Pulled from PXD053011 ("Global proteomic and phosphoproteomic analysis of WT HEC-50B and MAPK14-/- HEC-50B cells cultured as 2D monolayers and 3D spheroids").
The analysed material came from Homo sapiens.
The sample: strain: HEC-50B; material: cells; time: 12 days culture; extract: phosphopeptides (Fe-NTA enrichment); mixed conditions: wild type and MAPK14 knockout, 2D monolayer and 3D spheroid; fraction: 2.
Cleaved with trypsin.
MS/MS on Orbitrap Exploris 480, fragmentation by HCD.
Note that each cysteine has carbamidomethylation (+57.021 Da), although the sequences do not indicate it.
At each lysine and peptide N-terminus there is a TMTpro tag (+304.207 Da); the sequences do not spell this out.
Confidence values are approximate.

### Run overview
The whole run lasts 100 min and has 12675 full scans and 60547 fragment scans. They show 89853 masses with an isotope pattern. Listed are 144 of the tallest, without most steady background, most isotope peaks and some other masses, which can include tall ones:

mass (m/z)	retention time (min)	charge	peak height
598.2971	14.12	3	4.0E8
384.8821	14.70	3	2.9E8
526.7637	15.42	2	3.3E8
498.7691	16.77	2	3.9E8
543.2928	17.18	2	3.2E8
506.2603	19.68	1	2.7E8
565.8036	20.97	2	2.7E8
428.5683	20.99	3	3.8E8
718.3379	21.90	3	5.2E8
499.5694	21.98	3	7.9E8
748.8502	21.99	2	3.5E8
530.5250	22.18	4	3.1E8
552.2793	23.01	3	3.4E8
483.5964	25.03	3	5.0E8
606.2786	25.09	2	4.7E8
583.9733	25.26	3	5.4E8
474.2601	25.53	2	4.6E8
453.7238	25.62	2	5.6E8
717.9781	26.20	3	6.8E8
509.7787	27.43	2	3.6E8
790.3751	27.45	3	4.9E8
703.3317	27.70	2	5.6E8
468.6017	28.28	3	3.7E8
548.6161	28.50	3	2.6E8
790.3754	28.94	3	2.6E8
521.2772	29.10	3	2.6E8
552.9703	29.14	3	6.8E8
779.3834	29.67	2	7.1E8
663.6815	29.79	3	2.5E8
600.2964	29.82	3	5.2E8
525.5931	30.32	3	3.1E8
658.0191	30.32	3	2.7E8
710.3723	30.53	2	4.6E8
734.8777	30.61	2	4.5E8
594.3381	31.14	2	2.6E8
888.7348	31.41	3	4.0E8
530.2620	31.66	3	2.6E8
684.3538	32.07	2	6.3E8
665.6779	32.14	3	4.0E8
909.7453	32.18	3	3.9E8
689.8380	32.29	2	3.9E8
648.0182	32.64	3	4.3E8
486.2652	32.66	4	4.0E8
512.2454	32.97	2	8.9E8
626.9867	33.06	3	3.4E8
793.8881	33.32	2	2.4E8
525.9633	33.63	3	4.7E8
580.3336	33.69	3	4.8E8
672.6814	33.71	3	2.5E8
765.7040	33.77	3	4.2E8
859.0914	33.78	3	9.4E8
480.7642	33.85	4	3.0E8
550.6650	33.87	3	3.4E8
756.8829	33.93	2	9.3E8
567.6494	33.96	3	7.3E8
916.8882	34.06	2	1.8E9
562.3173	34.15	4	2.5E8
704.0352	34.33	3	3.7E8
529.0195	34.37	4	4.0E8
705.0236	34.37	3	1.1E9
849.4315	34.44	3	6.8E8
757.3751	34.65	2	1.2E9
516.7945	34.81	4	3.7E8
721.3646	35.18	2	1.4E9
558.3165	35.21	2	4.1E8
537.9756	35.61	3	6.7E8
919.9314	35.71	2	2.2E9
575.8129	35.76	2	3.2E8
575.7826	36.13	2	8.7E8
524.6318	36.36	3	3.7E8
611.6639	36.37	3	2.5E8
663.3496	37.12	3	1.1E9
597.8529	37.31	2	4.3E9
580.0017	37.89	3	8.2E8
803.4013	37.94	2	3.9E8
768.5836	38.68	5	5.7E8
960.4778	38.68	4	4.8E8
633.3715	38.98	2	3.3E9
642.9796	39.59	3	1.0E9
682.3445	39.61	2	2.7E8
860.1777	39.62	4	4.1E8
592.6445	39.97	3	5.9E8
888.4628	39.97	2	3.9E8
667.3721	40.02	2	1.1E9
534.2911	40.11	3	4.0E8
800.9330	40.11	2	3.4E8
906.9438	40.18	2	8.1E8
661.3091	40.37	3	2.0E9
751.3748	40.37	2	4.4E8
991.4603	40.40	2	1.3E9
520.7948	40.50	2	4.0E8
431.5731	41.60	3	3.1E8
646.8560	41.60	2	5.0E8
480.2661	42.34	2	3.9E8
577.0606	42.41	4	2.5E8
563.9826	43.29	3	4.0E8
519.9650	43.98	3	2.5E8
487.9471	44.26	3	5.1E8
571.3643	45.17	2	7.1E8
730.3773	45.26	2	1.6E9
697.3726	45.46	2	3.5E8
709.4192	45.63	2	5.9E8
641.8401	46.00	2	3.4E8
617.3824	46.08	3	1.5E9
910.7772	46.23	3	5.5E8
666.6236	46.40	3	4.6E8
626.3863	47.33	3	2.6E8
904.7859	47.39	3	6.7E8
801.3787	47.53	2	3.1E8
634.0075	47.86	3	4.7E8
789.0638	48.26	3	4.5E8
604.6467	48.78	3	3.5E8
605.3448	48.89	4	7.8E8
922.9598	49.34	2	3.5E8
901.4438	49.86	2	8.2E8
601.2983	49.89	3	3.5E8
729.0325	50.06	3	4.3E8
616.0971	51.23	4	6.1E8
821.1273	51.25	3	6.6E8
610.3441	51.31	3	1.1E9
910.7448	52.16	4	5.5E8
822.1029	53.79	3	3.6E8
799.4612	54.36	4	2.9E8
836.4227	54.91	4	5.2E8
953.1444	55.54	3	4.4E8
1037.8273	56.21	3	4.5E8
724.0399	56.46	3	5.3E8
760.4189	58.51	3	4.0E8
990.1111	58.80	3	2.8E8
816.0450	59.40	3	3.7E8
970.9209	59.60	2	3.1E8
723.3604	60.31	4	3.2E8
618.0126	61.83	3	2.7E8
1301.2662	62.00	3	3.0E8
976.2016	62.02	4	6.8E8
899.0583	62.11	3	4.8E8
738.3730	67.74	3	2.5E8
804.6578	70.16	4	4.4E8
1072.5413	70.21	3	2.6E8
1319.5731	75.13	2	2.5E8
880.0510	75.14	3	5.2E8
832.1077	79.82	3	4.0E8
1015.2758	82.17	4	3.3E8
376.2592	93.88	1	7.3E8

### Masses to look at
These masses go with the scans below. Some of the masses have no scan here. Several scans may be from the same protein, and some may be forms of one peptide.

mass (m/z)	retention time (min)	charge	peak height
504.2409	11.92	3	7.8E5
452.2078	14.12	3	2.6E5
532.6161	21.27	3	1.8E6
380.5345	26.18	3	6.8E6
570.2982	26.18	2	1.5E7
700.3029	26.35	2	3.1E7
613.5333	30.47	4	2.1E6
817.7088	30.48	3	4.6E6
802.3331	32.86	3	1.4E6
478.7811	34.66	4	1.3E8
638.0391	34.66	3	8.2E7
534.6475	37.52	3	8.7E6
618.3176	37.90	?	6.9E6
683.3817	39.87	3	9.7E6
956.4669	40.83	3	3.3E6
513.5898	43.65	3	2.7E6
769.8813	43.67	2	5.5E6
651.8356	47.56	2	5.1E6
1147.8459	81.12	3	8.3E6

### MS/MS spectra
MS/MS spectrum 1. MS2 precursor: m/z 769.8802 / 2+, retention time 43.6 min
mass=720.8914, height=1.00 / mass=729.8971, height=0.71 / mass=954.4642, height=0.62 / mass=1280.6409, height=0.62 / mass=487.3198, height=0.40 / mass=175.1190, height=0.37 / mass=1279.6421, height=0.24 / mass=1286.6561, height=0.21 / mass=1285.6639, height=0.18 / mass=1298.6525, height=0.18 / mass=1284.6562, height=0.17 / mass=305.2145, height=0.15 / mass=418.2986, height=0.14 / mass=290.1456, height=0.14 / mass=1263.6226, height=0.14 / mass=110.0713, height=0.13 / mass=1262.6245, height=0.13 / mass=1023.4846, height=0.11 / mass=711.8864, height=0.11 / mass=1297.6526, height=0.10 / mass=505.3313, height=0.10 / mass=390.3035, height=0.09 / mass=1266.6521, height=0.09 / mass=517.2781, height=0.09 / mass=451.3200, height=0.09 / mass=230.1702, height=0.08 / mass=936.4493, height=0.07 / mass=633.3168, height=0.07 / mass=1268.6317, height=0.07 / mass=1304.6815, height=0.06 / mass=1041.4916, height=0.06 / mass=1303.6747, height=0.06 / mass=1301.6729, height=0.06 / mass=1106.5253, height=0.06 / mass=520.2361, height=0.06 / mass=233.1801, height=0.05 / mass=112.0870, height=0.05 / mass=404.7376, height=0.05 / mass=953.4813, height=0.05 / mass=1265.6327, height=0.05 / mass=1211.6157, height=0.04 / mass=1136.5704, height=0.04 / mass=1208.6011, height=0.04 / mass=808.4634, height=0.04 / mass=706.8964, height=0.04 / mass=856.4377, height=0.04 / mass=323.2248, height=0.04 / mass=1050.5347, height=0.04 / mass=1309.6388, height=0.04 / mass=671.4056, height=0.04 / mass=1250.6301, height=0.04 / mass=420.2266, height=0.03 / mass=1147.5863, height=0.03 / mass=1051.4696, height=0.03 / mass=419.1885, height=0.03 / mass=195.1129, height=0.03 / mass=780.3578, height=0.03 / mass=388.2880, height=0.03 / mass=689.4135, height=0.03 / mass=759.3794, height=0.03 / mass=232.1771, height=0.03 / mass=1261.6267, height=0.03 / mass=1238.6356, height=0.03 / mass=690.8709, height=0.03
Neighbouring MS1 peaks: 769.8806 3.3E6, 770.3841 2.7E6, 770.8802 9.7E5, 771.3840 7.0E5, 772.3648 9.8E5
Proposed peptide: LS[+79.9663]PSHLTEDR, strong, 95%
From: Zinc finger CCCH domain-containing protein 13 (ZC3H13, Q5T200)
Peak assignments: y1 175.1190, y2 290.1456, y3 419.1885, y4 520.2361, y5 633.3168, y8 954.4642, b1 418.2986, y8-18 936.4493, y9-98 1023.4846, b2-98 487.3198, b4-98 671.4056, b5-98 808.4634, b5-98^2 404.7376, a1 390.3035, precursor-98^2 720.8914, imm(H) 110.0713, imm(R-17) 112.0870, cleaved tag 305.2145

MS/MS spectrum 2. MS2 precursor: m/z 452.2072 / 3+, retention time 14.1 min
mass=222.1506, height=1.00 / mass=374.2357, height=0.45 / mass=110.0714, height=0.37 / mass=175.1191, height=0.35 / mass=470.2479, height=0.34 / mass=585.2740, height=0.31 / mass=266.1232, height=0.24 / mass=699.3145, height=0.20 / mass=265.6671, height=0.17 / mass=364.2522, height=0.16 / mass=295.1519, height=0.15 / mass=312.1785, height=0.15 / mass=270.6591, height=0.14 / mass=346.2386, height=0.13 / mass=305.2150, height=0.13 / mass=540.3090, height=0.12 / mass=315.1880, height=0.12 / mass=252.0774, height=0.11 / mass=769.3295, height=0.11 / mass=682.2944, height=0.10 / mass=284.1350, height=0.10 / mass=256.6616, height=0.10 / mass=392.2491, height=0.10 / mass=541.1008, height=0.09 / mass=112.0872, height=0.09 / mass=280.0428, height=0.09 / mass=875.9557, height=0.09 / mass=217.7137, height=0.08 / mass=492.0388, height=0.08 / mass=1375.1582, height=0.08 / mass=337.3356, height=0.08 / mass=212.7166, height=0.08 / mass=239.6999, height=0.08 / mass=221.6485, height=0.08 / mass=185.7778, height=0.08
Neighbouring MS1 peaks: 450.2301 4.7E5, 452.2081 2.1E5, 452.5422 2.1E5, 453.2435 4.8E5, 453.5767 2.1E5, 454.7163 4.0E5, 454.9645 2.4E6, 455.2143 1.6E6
Proposed peptide: S[+79.9663]PSNDSAHR, moderate, 65%; alternatively SPS[+79.9663]NDSAHR, very weak, 35%
From: Zinc finger CCCH domain-containing protein 13 (ZC3H13, Q5T200)
Peak assignments for the leading candidate: y1 175.1191, y2 312.1785, y4 470.2479, y5 585.2740, y6 699.3145, y2-17 295.1519, y5-18^2 284.1350, y6-17 682.2944, y7-17 769.3295, imm(H) 110.0714, imm(R-17) 112.0872, cleaved tag 305.2150

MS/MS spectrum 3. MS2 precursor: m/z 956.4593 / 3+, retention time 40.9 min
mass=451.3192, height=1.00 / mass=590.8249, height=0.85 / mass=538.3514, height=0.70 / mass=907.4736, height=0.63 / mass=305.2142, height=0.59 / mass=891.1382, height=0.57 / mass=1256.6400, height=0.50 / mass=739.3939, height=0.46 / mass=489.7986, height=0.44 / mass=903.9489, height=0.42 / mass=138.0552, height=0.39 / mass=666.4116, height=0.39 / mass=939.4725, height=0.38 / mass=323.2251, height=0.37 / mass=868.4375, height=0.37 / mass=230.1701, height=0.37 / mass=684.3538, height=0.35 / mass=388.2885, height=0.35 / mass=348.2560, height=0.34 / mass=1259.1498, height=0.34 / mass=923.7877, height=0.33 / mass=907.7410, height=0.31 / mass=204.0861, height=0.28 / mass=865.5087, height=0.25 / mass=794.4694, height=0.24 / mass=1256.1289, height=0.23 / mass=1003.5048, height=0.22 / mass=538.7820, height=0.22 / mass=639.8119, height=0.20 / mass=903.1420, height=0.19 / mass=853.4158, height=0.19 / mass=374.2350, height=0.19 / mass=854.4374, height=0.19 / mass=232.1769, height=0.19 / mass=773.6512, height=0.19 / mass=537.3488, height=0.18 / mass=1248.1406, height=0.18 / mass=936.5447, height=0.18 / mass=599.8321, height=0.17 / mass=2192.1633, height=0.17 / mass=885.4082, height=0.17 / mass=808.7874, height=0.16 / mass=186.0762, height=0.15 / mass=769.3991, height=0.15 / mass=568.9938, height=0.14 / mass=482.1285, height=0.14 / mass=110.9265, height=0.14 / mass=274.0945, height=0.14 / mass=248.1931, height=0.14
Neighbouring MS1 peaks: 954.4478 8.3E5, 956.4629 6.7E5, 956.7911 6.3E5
Proposed peptide: S[+79.9663]KGDSDIS[+79.9663]DEEAAQQSK, very strong, 98%
From: Zinc finger CCCH domain-containing protein 13 (ZC3H13, Q5T200)
Peak assignments: y1 451.3192, y2 538.3514, y3 666.4116, y4 794.4694, y5 865.5087, y6 936.5447, b4^2 538.7820, b6^2 639.8119, b4-98^2 489.7986, b6-98^2 590.8249, precursor-98^3 923.7877, cleaved tag 305.2142

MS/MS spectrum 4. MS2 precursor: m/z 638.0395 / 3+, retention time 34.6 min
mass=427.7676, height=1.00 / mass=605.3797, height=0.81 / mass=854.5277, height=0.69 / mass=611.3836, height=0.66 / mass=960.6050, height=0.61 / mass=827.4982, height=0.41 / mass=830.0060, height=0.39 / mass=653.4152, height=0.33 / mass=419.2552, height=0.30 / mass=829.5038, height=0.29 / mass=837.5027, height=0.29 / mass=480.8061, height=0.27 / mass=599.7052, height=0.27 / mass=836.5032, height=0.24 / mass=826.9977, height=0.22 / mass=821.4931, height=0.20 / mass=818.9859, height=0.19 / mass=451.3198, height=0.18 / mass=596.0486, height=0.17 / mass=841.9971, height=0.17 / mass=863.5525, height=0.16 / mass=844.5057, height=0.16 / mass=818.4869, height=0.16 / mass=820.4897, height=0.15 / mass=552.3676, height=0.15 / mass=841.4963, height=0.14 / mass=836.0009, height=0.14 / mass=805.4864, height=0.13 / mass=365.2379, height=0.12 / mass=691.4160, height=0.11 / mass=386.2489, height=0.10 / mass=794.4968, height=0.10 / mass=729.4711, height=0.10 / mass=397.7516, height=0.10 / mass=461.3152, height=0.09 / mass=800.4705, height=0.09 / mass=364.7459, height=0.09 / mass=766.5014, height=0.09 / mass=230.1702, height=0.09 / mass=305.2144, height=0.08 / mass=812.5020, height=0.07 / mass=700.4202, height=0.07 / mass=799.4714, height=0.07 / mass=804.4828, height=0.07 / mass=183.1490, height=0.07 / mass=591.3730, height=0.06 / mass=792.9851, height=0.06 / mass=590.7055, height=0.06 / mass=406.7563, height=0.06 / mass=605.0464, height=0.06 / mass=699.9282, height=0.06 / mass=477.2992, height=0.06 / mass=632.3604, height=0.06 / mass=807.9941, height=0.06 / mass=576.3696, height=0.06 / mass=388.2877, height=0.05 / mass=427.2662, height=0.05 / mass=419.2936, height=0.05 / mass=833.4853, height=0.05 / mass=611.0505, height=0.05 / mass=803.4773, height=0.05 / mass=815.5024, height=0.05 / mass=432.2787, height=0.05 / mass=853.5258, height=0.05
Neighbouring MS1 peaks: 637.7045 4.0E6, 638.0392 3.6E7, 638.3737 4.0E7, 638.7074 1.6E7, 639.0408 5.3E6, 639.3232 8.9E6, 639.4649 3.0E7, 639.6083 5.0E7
Proposed peptide: RGPRT[+79.9663]PPITTK, very strong, 99%
From: Zinc finger CCCH domain-containing protein 13 (ZC3H13, Q5T200)
Peak assignments: y1 451.3198, y2 552.3676, y3 653.4152, y4 766.5014, y5 863.5525, y5^2 432.2787, y6 960.6050, y6^2 480.8061, b1 461.3152, b4^2 386.2489, b5-98 854.5277, b5-98^2 427.7676, precursor-98^3 605.3797, precursor-17^3 632.3604, cleaved tag 305.2144

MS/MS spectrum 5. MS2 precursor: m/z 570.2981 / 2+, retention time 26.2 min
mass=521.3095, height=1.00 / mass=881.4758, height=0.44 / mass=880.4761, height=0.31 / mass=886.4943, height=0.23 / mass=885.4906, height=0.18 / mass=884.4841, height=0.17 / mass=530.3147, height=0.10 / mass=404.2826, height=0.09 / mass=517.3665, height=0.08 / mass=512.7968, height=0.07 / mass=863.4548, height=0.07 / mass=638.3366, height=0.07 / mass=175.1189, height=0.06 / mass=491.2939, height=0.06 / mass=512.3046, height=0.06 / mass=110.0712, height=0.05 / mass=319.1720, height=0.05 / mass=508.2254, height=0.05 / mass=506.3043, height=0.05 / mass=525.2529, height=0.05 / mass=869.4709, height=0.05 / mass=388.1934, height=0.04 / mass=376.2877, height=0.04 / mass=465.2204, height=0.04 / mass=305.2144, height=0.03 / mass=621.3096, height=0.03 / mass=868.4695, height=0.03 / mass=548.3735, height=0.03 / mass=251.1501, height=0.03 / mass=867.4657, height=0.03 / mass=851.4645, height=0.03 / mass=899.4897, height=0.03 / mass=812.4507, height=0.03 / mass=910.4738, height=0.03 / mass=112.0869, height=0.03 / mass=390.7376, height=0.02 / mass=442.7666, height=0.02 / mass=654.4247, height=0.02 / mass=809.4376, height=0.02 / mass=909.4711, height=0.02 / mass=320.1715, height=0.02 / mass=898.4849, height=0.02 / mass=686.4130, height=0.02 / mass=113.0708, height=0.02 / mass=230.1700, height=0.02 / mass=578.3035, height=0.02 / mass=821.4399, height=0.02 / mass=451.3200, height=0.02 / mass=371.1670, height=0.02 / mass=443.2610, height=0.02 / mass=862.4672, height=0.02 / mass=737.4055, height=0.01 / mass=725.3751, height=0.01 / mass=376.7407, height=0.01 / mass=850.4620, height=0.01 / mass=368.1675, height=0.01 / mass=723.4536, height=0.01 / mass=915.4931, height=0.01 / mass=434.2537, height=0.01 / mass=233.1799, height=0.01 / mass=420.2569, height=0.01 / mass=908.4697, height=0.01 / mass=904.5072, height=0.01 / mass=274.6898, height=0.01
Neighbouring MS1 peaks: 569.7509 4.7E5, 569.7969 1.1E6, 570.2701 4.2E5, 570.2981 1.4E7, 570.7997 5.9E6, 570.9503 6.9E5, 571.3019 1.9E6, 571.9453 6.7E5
Proposed peptide: VLHS[+79.9663]GSR, very strong, 99%
From: Zinc finger CCCH domain-containing protein 13 (ZC3H13, Q5T200)
Peak assignments: y1 175.1189, y3 319.1720, b1 404.2826, b2 517.3665, b3 654.4247, y4-98 388.1934, y5-98 525.2529, y6-98 638.3366, b4-98 723.4536, b5-98^2 390.7376, b6-98^2 434.2537, a1 376.2877, precursor-98^2 521.3095, imm(H) 110.0712, imm(R-17) 112.0869, cleaved tag 305.2144

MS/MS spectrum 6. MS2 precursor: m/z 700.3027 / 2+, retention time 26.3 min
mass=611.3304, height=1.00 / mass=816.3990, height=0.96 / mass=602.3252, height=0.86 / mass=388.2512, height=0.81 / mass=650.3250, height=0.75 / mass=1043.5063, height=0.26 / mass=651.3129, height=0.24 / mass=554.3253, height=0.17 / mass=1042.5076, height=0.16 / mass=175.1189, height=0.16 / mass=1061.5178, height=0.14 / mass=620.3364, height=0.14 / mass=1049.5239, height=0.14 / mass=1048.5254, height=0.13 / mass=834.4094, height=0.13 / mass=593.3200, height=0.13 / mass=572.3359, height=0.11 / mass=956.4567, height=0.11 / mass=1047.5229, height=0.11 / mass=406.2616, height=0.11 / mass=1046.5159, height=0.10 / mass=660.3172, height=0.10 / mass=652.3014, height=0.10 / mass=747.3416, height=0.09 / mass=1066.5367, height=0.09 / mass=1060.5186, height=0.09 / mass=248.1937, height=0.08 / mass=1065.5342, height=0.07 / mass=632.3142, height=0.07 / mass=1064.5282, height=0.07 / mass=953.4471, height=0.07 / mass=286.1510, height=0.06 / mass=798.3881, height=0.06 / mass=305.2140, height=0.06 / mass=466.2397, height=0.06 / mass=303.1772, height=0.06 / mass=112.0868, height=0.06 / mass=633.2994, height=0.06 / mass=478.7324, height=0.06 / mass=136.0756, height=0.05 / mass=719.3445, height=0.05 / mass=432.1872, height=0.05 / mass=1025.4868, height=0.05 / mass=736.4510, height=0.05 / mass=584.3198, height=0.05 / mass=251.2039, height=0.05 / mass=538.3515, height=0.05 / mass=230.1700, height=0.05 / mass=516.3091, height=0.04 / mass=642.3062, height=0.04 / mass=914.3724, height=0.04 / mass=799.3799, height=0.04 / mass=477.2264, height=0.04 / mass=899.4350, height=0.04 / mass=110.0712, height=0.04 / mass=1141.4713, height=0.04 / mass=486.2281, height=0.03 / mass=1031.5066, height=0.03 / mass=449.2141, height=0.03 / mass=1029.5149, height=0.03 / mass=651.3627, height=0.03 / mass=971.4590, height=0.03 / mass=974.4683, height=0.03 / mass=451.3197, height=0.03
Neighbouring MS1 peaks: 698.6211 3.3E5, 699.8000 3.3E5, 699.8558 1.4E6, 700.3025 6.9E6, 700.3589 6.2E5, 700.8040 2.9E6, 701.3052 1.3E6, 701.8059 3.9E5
Proposed peptide: T[+79.9663]PS[+79.9663]PSYQR, very strong, 98%
From: Zinc finger CCCH domain-containing protein 13 (ZC3H13, Q5T200)
Peak assignments: y1 175.1189, y2 303.1772, y3 466.2397, y5 650.3250, y7 914.3724, b1 486.2281, y2-17 286.1510, y3-17 449.2141, y5-18 632.3142, y5-17 633.2994, y6-98 719.3445, y7-98 816.3990, b3-98 652.3014, precursor-98^2 651.3129, imm(R-17) 112.0868, imm(Y) 136.0756, cleaved tag 305.2140

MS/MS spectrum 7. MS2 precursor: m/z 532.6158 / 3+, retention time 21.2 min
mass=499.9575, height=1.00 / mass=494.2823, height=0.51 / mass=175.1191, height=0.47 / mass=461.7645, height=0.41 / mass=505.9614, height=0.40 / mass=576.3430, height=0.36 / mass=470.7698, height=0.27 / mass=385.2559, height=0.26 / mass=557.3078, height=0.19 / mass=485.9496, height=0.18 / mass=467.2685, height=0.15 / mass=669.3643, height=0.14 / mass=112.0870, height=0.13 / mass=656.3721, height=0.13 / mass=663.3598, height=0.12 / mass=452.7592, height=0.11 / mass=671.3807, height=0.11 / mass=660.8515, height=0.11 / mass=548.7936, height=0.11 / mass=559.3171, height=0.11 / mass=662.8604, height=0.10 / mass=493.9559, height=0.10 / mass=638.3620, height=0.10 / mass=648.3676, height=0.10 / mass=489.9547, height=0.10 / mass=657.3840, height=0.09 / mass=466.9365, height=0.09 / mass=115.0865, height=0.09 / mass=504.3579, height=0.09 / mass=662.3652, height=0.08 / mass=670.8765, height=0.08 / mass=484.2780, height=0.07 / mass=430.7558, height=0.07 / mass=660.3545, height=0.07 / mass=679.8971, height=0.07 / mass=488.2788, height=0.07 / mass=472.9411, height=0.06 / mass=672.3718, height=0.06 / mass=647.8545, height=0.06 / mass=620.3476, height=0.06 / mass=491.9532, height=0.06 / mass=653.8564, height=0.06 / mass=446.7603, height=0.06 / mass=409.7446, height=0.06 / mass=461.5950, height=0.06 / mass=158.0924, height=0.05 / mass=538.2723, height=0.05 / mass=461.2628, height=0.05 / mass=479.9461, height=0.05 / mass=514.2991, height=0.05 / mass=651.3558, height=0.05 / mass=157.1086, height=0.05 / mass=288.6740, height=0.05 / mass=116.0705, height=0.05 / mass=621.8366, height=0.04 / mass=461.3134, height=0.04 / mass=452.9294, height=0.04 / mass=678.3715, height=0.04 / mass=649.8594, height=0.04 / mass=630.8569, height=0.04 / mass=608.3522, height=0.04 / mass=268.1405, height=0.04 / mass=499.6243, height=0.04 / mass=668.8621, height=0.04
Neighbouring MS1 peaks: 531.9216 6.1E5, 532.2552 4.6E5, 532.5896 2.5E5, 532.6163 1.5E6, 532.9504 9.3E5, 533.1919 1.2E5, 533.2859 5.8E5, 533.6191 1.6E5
Proposed peptide: RDQRPSS[+79.9663]PIR, strong, 90%; alternatively RDQRPS[+79.9663]SPIR, very weak, 10%
From: Zinc finger CCCH domain-containing protein 13 (ZC3H13, Q5T200)
Peak assignments for the leading candidate: y1 175.1191, y3 385.2559, b1 461.3134, b2 576.3430, b2^2 288.6740, b4^2 430.7558, y1-18 157.1086, y1-17 158.0924, y6-98 638.3620, y8-98^2 461.7645, b2-17 559.3171, b5-17^2 470.7698, b7-98^2 557.3078, precursor-98^3 499.9575, imm(R-17) 112.0870

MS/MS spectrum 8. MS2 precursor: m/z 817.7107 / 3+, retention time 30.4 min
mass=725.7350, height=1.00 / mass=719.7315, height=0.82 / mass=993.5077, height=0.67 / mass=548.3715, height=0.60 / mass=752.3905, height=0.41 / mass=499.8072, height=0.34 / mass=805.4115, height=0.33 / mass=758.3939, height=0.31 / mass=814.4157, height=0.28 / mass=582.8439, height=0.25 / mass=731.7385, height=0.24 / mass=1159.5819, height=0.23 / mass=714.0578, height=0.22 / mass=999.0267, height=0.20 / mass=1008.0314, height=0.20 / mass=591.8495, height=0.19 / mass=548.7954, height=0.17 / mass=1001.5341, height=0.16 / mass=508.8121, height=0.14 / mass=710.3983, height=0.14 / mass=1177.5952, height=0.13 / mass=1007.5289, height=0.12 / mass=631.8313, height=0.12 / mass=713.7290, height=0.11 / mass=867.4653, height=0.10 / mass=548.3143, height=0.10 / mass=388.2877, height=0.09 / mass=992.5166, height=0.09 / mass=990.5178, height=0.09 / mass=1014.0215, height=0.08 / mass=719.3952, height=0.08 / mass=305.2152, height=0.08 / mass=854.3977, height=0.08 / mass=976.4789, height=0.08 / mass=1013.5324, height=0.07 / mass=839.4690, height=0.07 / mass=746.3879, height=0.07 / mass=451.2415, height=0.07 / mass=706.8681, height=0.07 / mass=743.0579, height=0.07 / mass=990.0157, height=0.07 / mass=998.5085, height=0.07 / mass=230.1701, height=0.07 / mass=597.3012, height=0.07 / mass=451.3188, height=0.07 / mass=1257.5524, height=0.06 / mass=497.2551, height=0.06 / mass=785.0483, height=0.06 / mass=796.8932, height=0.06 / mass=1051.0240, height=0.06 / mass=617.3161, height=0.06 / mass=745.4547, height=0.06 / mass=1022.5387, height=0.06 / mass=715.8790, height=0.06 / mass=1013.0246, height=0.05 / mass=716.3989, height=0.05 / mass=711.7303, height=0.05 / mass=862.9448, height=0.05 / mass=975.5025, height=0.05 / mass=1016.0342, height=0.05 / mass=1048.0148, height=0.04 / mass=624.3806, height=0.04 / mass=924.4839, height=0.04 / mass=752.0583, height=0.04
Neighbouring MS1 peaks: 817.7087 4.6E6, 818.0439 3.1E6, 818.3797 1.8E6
Proposed peptide: YRNEGS[+79.9663]PS[+79.9663]PRQS[+79.9663]PK, very strong, 99%
From: Zinc finger CCCH domain-containing protein 13 (ZC3H13, Q5T200)
Peak assignments: y1 451.3188, y2 548.3715, y6^2 548.7954, b2 624.3806, b4 867.4653, b5 924.4839, y4-98 745.4547, y6-98^2 499.8072, y8-98^2 631.8313, b6-98 993.5077, b6-98^2 497.2551, b8-98 1257.5524, a4 839.4690, precursor-98^3 785.0483, cleaved tag 305.2152

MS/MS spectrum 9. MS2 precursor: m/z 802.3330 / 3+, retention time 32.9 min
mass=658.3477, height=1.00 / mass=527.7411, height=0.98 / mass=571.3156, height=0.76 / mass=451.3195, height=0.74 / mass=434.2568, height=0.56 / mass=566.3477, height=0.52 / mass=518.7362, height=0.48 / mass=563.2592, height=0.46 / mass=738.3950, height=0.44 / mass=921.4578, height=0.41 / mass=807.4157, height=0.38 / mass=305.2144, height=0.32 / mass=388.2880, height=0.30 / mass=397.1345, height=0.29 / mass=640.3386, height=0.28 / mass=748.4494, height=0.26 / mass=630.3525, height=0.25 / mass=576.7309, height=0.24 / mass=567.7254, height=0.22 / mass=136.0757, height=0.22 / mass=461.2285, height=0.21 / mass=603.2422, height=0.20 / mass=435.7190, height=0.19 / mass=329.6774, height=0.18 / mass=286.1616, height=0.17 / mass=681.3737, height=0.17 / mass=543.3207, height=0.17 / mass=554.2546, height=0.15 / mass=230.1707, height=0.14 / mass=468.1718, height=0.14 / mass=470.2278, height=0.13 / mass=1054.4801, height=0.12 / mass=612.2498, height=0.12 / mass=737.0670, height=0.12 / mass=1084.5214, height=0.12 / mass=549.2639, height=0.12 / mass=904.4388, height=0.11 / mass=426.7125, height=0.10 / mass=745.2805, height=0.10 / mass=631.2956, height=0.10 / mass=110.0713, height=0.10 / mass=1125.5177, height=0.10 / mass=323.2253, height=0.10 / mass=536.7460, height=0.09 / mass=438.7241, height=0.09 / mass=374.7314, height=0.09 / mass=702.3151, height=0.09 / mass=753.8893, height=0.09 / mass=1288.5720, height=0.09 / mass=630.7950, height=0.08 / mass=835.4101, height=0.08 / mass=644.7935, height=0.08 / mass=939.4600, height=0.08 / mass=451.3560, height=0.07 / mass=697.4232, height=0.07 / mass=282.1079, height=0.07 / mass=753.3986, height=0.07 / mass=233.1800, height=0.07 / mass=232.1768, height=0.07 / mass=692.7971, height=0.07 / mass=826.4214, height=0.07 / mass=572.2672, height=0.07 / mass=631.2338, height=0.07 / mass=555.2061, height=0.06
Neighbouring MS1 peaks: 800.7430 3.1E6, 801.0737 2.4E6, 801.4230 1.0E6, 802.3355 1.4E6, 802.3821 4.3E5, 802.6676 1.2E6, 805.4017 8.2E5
Proposed peptide: EHSPDS[+79.9663]DAYNS[+79.9663]GDDK, very strong, 98%
From: Zinc finger CCCH domain-containing protein 13 (ZC3H13, Q5T200)
Peak assignments: y1 451.3195, y2 566.3477, y3 681.3737, y4 738.3950, b1 434.2568, b2 571.3156, b2^2 286.1616, b3 658.3477, b3^2 329.6774, b5^2 435.7190, b7^2 576.7309, b8^2 612.2498, y5-98 807.4157, y6-98 921.4578, y6-98^2 461.2285, y7-98 1084.5214, b3-18 640.3386, b5-18^2 426.7125, b6-98^2 470.2278, b7-98 1054.4801, b7-98^2 527.7411, b7-18^2 567.7254, b8-98 1125.5177, b8-98^2 563.2592, b8-18^2 603.2422, b9-98 1288.5720, b9-98^2 644.7935, a2 543.3207, a3 630.3525, imm(H) 110.0713, imm(Y) 136.0757, cleaved tag 305.2144

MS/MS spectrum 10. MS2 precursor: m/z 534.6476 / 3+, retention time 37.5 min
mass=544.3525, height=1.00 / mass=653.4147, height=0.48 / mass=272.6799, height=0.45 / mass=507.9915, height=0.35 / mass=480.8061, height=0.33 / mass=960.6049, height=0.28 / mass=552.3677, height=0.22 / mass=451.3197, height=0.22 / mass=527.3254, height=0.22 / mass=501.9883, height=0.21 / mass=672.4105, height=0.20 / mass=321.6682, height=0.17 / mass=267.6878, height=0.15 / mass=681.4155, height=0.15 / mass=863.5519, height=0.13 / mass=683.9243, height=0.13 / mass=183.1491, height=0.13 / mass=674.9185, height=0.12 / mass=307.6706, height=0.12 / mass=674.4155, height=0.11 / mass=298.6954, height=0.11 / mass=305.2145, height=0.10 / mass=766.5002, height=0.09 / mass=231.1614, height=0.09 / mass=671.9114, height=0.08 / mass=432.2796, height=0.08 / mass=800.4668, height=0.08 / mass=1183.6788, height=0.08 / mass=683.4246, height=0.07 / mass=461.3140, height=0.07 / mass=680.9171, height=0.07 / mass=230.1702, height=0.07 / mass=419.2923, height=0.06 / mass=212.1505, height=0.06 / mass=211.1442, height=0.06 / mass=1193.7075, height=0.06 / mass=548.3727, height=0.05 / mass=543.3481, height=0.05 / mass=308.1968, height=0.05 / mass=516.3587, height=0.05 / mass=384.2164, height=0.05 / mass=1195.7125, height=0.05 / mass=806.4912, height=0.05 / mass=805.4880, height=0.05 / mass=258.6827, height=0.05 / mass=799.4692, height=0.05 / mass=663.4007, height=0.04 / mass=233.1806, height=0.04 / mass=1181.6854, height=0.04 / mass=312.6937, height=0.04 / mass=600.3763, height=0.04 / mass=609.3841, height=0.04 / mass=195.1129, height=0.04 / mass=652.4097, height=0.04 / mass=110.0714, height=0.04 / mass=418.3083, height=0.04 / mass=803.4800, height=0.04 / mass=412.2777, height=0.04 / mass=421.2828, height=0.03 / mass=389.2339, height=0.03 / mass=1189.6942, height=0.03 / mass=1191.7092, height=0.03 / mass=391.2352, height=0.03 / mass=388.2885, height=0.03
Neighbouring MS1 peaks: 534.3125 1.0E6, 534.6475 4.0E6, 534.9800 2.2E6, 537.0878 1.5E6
Relative to scan 4, the neutral mass is about 310.18 Da lighter. Shared peaks include scan 4's y1, y2, y3, y4, y5, y5^2, y6 and y6^2. Moved by the same mass, divided by the ion's charge: scan 4's b4^2 to 231.1614 (b1^2 here).
Proposed peptide: RT[+79.9663]PPITTK, very strong, 99%
From: Zinc finger CCCH domain-containing protein 13 (ZC3H13, Q5T200)
Peak assignments: y1 451.3197, y2 552.3677, y3 653.4147, y4 766.5002, y5 863.5519, y5^2 432.2796, y6 960.6049, y6^2 480.8061, b1 461.3140, b1^2 231.1614, b2^2 321.6682, b2-98 544.3525, b2-98^2 272.6799, b7-98^2 527.3254, precursor-98^3 501.9883, PI-28 internal 183.1491, PP internal 195.1129, PI internal 211.1442, PPI internal 308.1968, cleaved tag 305.2145

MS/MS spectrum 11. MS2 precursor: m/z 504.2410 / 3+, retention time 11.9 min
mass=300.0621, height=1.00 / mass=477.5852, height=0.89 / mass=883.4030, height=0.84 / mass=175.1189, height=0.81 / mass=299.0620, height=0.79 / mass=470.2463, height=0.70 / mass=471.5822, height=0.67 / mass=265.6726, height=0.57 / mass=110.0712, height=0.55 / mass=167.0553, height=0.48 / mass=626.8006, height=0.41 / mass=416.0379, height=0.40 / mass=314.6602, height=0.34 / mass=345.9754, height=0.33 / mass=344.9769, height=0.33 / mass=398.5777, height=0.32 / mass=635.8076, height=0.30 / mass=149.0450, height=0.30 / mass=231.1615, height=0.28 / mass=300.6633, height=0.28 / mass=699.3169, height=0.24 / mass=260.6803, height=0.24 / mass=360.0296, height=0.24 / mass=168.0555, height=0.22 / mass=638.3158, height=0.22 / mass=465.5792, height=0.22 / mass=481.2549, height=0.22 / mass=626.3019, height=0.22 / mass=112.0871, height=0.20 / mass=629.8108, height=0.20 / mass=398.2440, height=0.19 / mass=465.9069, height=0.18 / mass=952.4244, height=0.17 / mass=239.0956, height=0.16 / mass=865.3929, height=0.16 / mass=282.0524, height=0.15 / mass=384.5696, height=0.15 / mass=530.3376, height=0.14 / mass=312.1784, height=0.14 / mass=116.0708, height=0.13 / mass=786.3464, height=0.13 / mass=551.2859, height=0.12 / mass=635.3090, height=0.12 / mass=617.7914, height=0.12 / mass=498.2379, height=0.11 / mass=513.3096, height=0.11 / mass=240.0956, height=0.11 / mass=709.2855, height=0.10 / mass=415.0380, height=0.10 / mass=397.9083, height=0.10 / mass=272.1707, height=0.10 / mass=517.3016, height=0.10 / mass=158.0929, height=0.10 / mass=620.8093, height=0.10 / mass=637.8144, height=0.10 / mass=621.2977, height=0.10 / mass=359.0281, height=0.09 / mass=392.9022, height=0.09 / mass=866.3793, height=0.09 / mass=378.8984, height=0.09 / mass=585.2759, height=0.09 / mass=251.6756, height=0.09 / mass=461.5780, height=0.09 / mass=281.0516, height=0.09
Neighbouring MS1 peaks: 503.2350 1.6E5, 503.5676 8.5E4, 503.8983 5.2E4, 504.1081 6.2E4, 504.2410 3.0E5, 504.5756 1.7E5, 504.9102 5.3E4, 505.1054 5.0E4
Proposed peptide: RS[+79.9663]PSNDSAHR, very strong, 99%
From: Zinc finger CCCH domain-containing protein 13 (ZC3H13, Q5T200)
Peak assignments: y1 175.1189, y2 312.1784, y4 470.2463, y5 585.2759, y6 699.3169, y7 786.3464, y8 883.4030, b1^2 231.1615, b2^2 314.6602, y1-17 158.0929, y8-18 865.3929, y8-17 866.3793, y9-98 952.4244, b2-98 530.3376, b2-98^2 265.6726, b8-98^2 551.2859, precursor-98^3 471.5822, precursor-18^3 498.2379, imm(H) 110.0712, imm(R-17) 112.0871

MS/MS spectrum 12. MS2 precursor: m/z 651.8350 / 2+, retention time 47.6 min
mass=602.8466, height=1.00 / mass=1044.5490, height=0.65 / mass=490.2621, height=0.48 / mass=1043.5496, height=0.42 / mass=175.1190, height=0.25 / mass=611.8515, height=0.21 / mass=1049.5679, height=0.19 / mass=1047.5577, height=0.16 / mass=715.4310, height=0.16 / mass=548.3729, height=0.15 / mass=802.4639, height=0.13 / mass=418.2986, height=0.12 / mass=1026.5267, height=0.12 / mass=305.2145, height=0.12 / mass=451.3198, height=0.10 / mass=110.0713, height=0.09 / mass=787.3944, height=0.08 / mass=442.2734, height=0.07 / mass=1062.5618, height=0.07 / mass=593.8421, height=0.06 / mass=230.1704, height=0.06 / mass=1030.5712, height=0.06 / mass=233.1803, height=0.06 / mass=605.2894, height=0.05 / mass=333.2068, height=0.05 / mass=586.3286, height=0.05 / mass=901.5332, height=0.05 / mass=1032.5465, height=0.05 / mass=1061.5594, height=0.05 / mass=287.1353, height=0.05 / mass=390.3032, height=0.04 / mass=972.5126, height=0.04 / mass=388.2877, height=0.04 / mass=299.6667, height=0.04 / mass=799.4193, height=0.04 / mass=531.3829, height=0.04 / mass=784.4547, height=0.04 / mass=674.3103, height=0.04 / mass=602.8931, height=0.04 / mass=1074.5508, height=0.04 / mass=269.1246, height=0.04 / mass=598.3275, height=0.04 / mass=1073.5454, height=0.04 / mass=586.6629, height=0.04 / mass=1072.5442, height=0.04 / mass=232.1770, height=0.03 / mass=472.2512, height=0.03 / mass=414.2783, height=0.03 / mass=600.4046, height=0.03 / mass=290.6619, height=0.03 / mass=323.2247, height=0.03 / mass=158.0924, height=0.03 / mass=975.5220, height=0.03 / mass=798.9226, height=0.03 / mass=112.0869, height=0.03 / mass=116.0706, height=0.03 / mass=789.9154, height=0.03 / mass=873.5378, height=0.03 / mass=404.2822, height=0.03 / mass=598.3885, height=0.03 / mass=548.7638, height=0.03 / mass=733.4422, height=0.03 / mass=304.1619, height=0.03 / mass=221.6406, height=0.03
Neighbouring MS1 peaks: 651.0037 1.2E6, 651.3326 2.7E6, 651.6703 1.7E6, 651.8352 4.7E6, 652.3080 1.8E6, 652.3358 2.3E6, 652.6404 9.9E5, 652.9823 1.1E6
Proposed peptide: LIS[+79.9663]DSVER, very strong, 99%
From: Zinc finger CCCH domain-containing protein 13 (ZC3H13, Q5T200)
Peak assignments: y1 175.1190, y2 304.1619, y4 490.2621, y5 605.2894, b1 418.2986, b2 531.3829, y1-17 158.0924, y2-17 287.1353, y4-18 472.2512, y6-98 674.3103, y7-98 787.3944, b3-98 600.4046, b4-98 715.4310, b5-98 802.4639, b6-98 901.5332, b7-98 1030.5712, a1 390.3032, precursor-98^2 602.8466, imm(R-17) 112.0869, cleaved tag 305.2145

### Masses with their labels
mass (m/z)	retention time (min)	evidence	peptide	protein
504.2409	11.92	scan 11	RS[+79.9663]PSNDSAHR	ZC3H13
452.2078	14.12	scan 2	S[+79.9663]PSNDSAHR (site uncertain)	ZC3H13
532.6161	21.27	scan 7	RDQRPSS[+79.9663]PIR (site uncertain)	ZC3H13
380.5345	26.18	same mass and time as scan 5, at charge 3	VLHS[+79.9663]GSR	ZC3H13
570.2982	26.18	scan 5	VLHS[+79.9663]GSR	ZC3H13
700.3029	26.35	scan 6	T[+79.9663]PS[+79.9663]PSYQR	ZC3H13
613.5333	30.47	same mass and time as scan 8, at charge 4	YRNEGS[+79.9663]PS[+79.9663]PRQS[+79.9663]PK	ZC3H13
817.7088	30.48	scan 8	YRNEGS[+79.9663]PS[+79.9663]PRQS[+79.9663]PK	ZC3H13
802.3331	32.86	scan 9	EHSPDS[+79.9663]DAYNS[+79.9663]GDDK	ZC3H13
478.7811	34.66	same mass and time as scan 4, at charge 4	RGPRT[+79.9663]PPITTK	ZC3H13
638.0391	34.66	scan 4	RGPRT[+79.9663]PPITTK	ZC3H13
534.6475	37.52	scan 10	RT[+79.9663]PPITTK	ZC3H13
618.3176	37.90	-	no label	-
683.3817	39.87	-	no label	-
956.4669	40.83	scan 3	S[+79.9663]KGDSDIS[+79.9663]DEEAAQQSK	ZC3H13
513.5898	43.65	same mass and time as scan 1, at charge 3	LS[+79.9663]PSHLTEDR	ZC3H13
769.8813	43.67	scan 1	LS[+79.9663]PSHLTEDR	ZC3H13
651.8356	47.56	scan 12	LIS[+79.9663]DSVER	ZC3H13
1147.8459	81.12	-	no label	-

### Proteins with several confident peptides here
- Scans 1, 2, 3, 4, 5, 6, 7, 8, 9, 10, 11 and 12: 12 peptides of Zinc finger CCCH domain-containing protein 13 (ZC3H13, Q5T200). These scans cover residues 354-361, 637-646, 826-839, 843-857, 876-885, 1010-1026, 1029-1039, 1207-1216, 1227-1233 and 1362-1369 of its 1668 residues.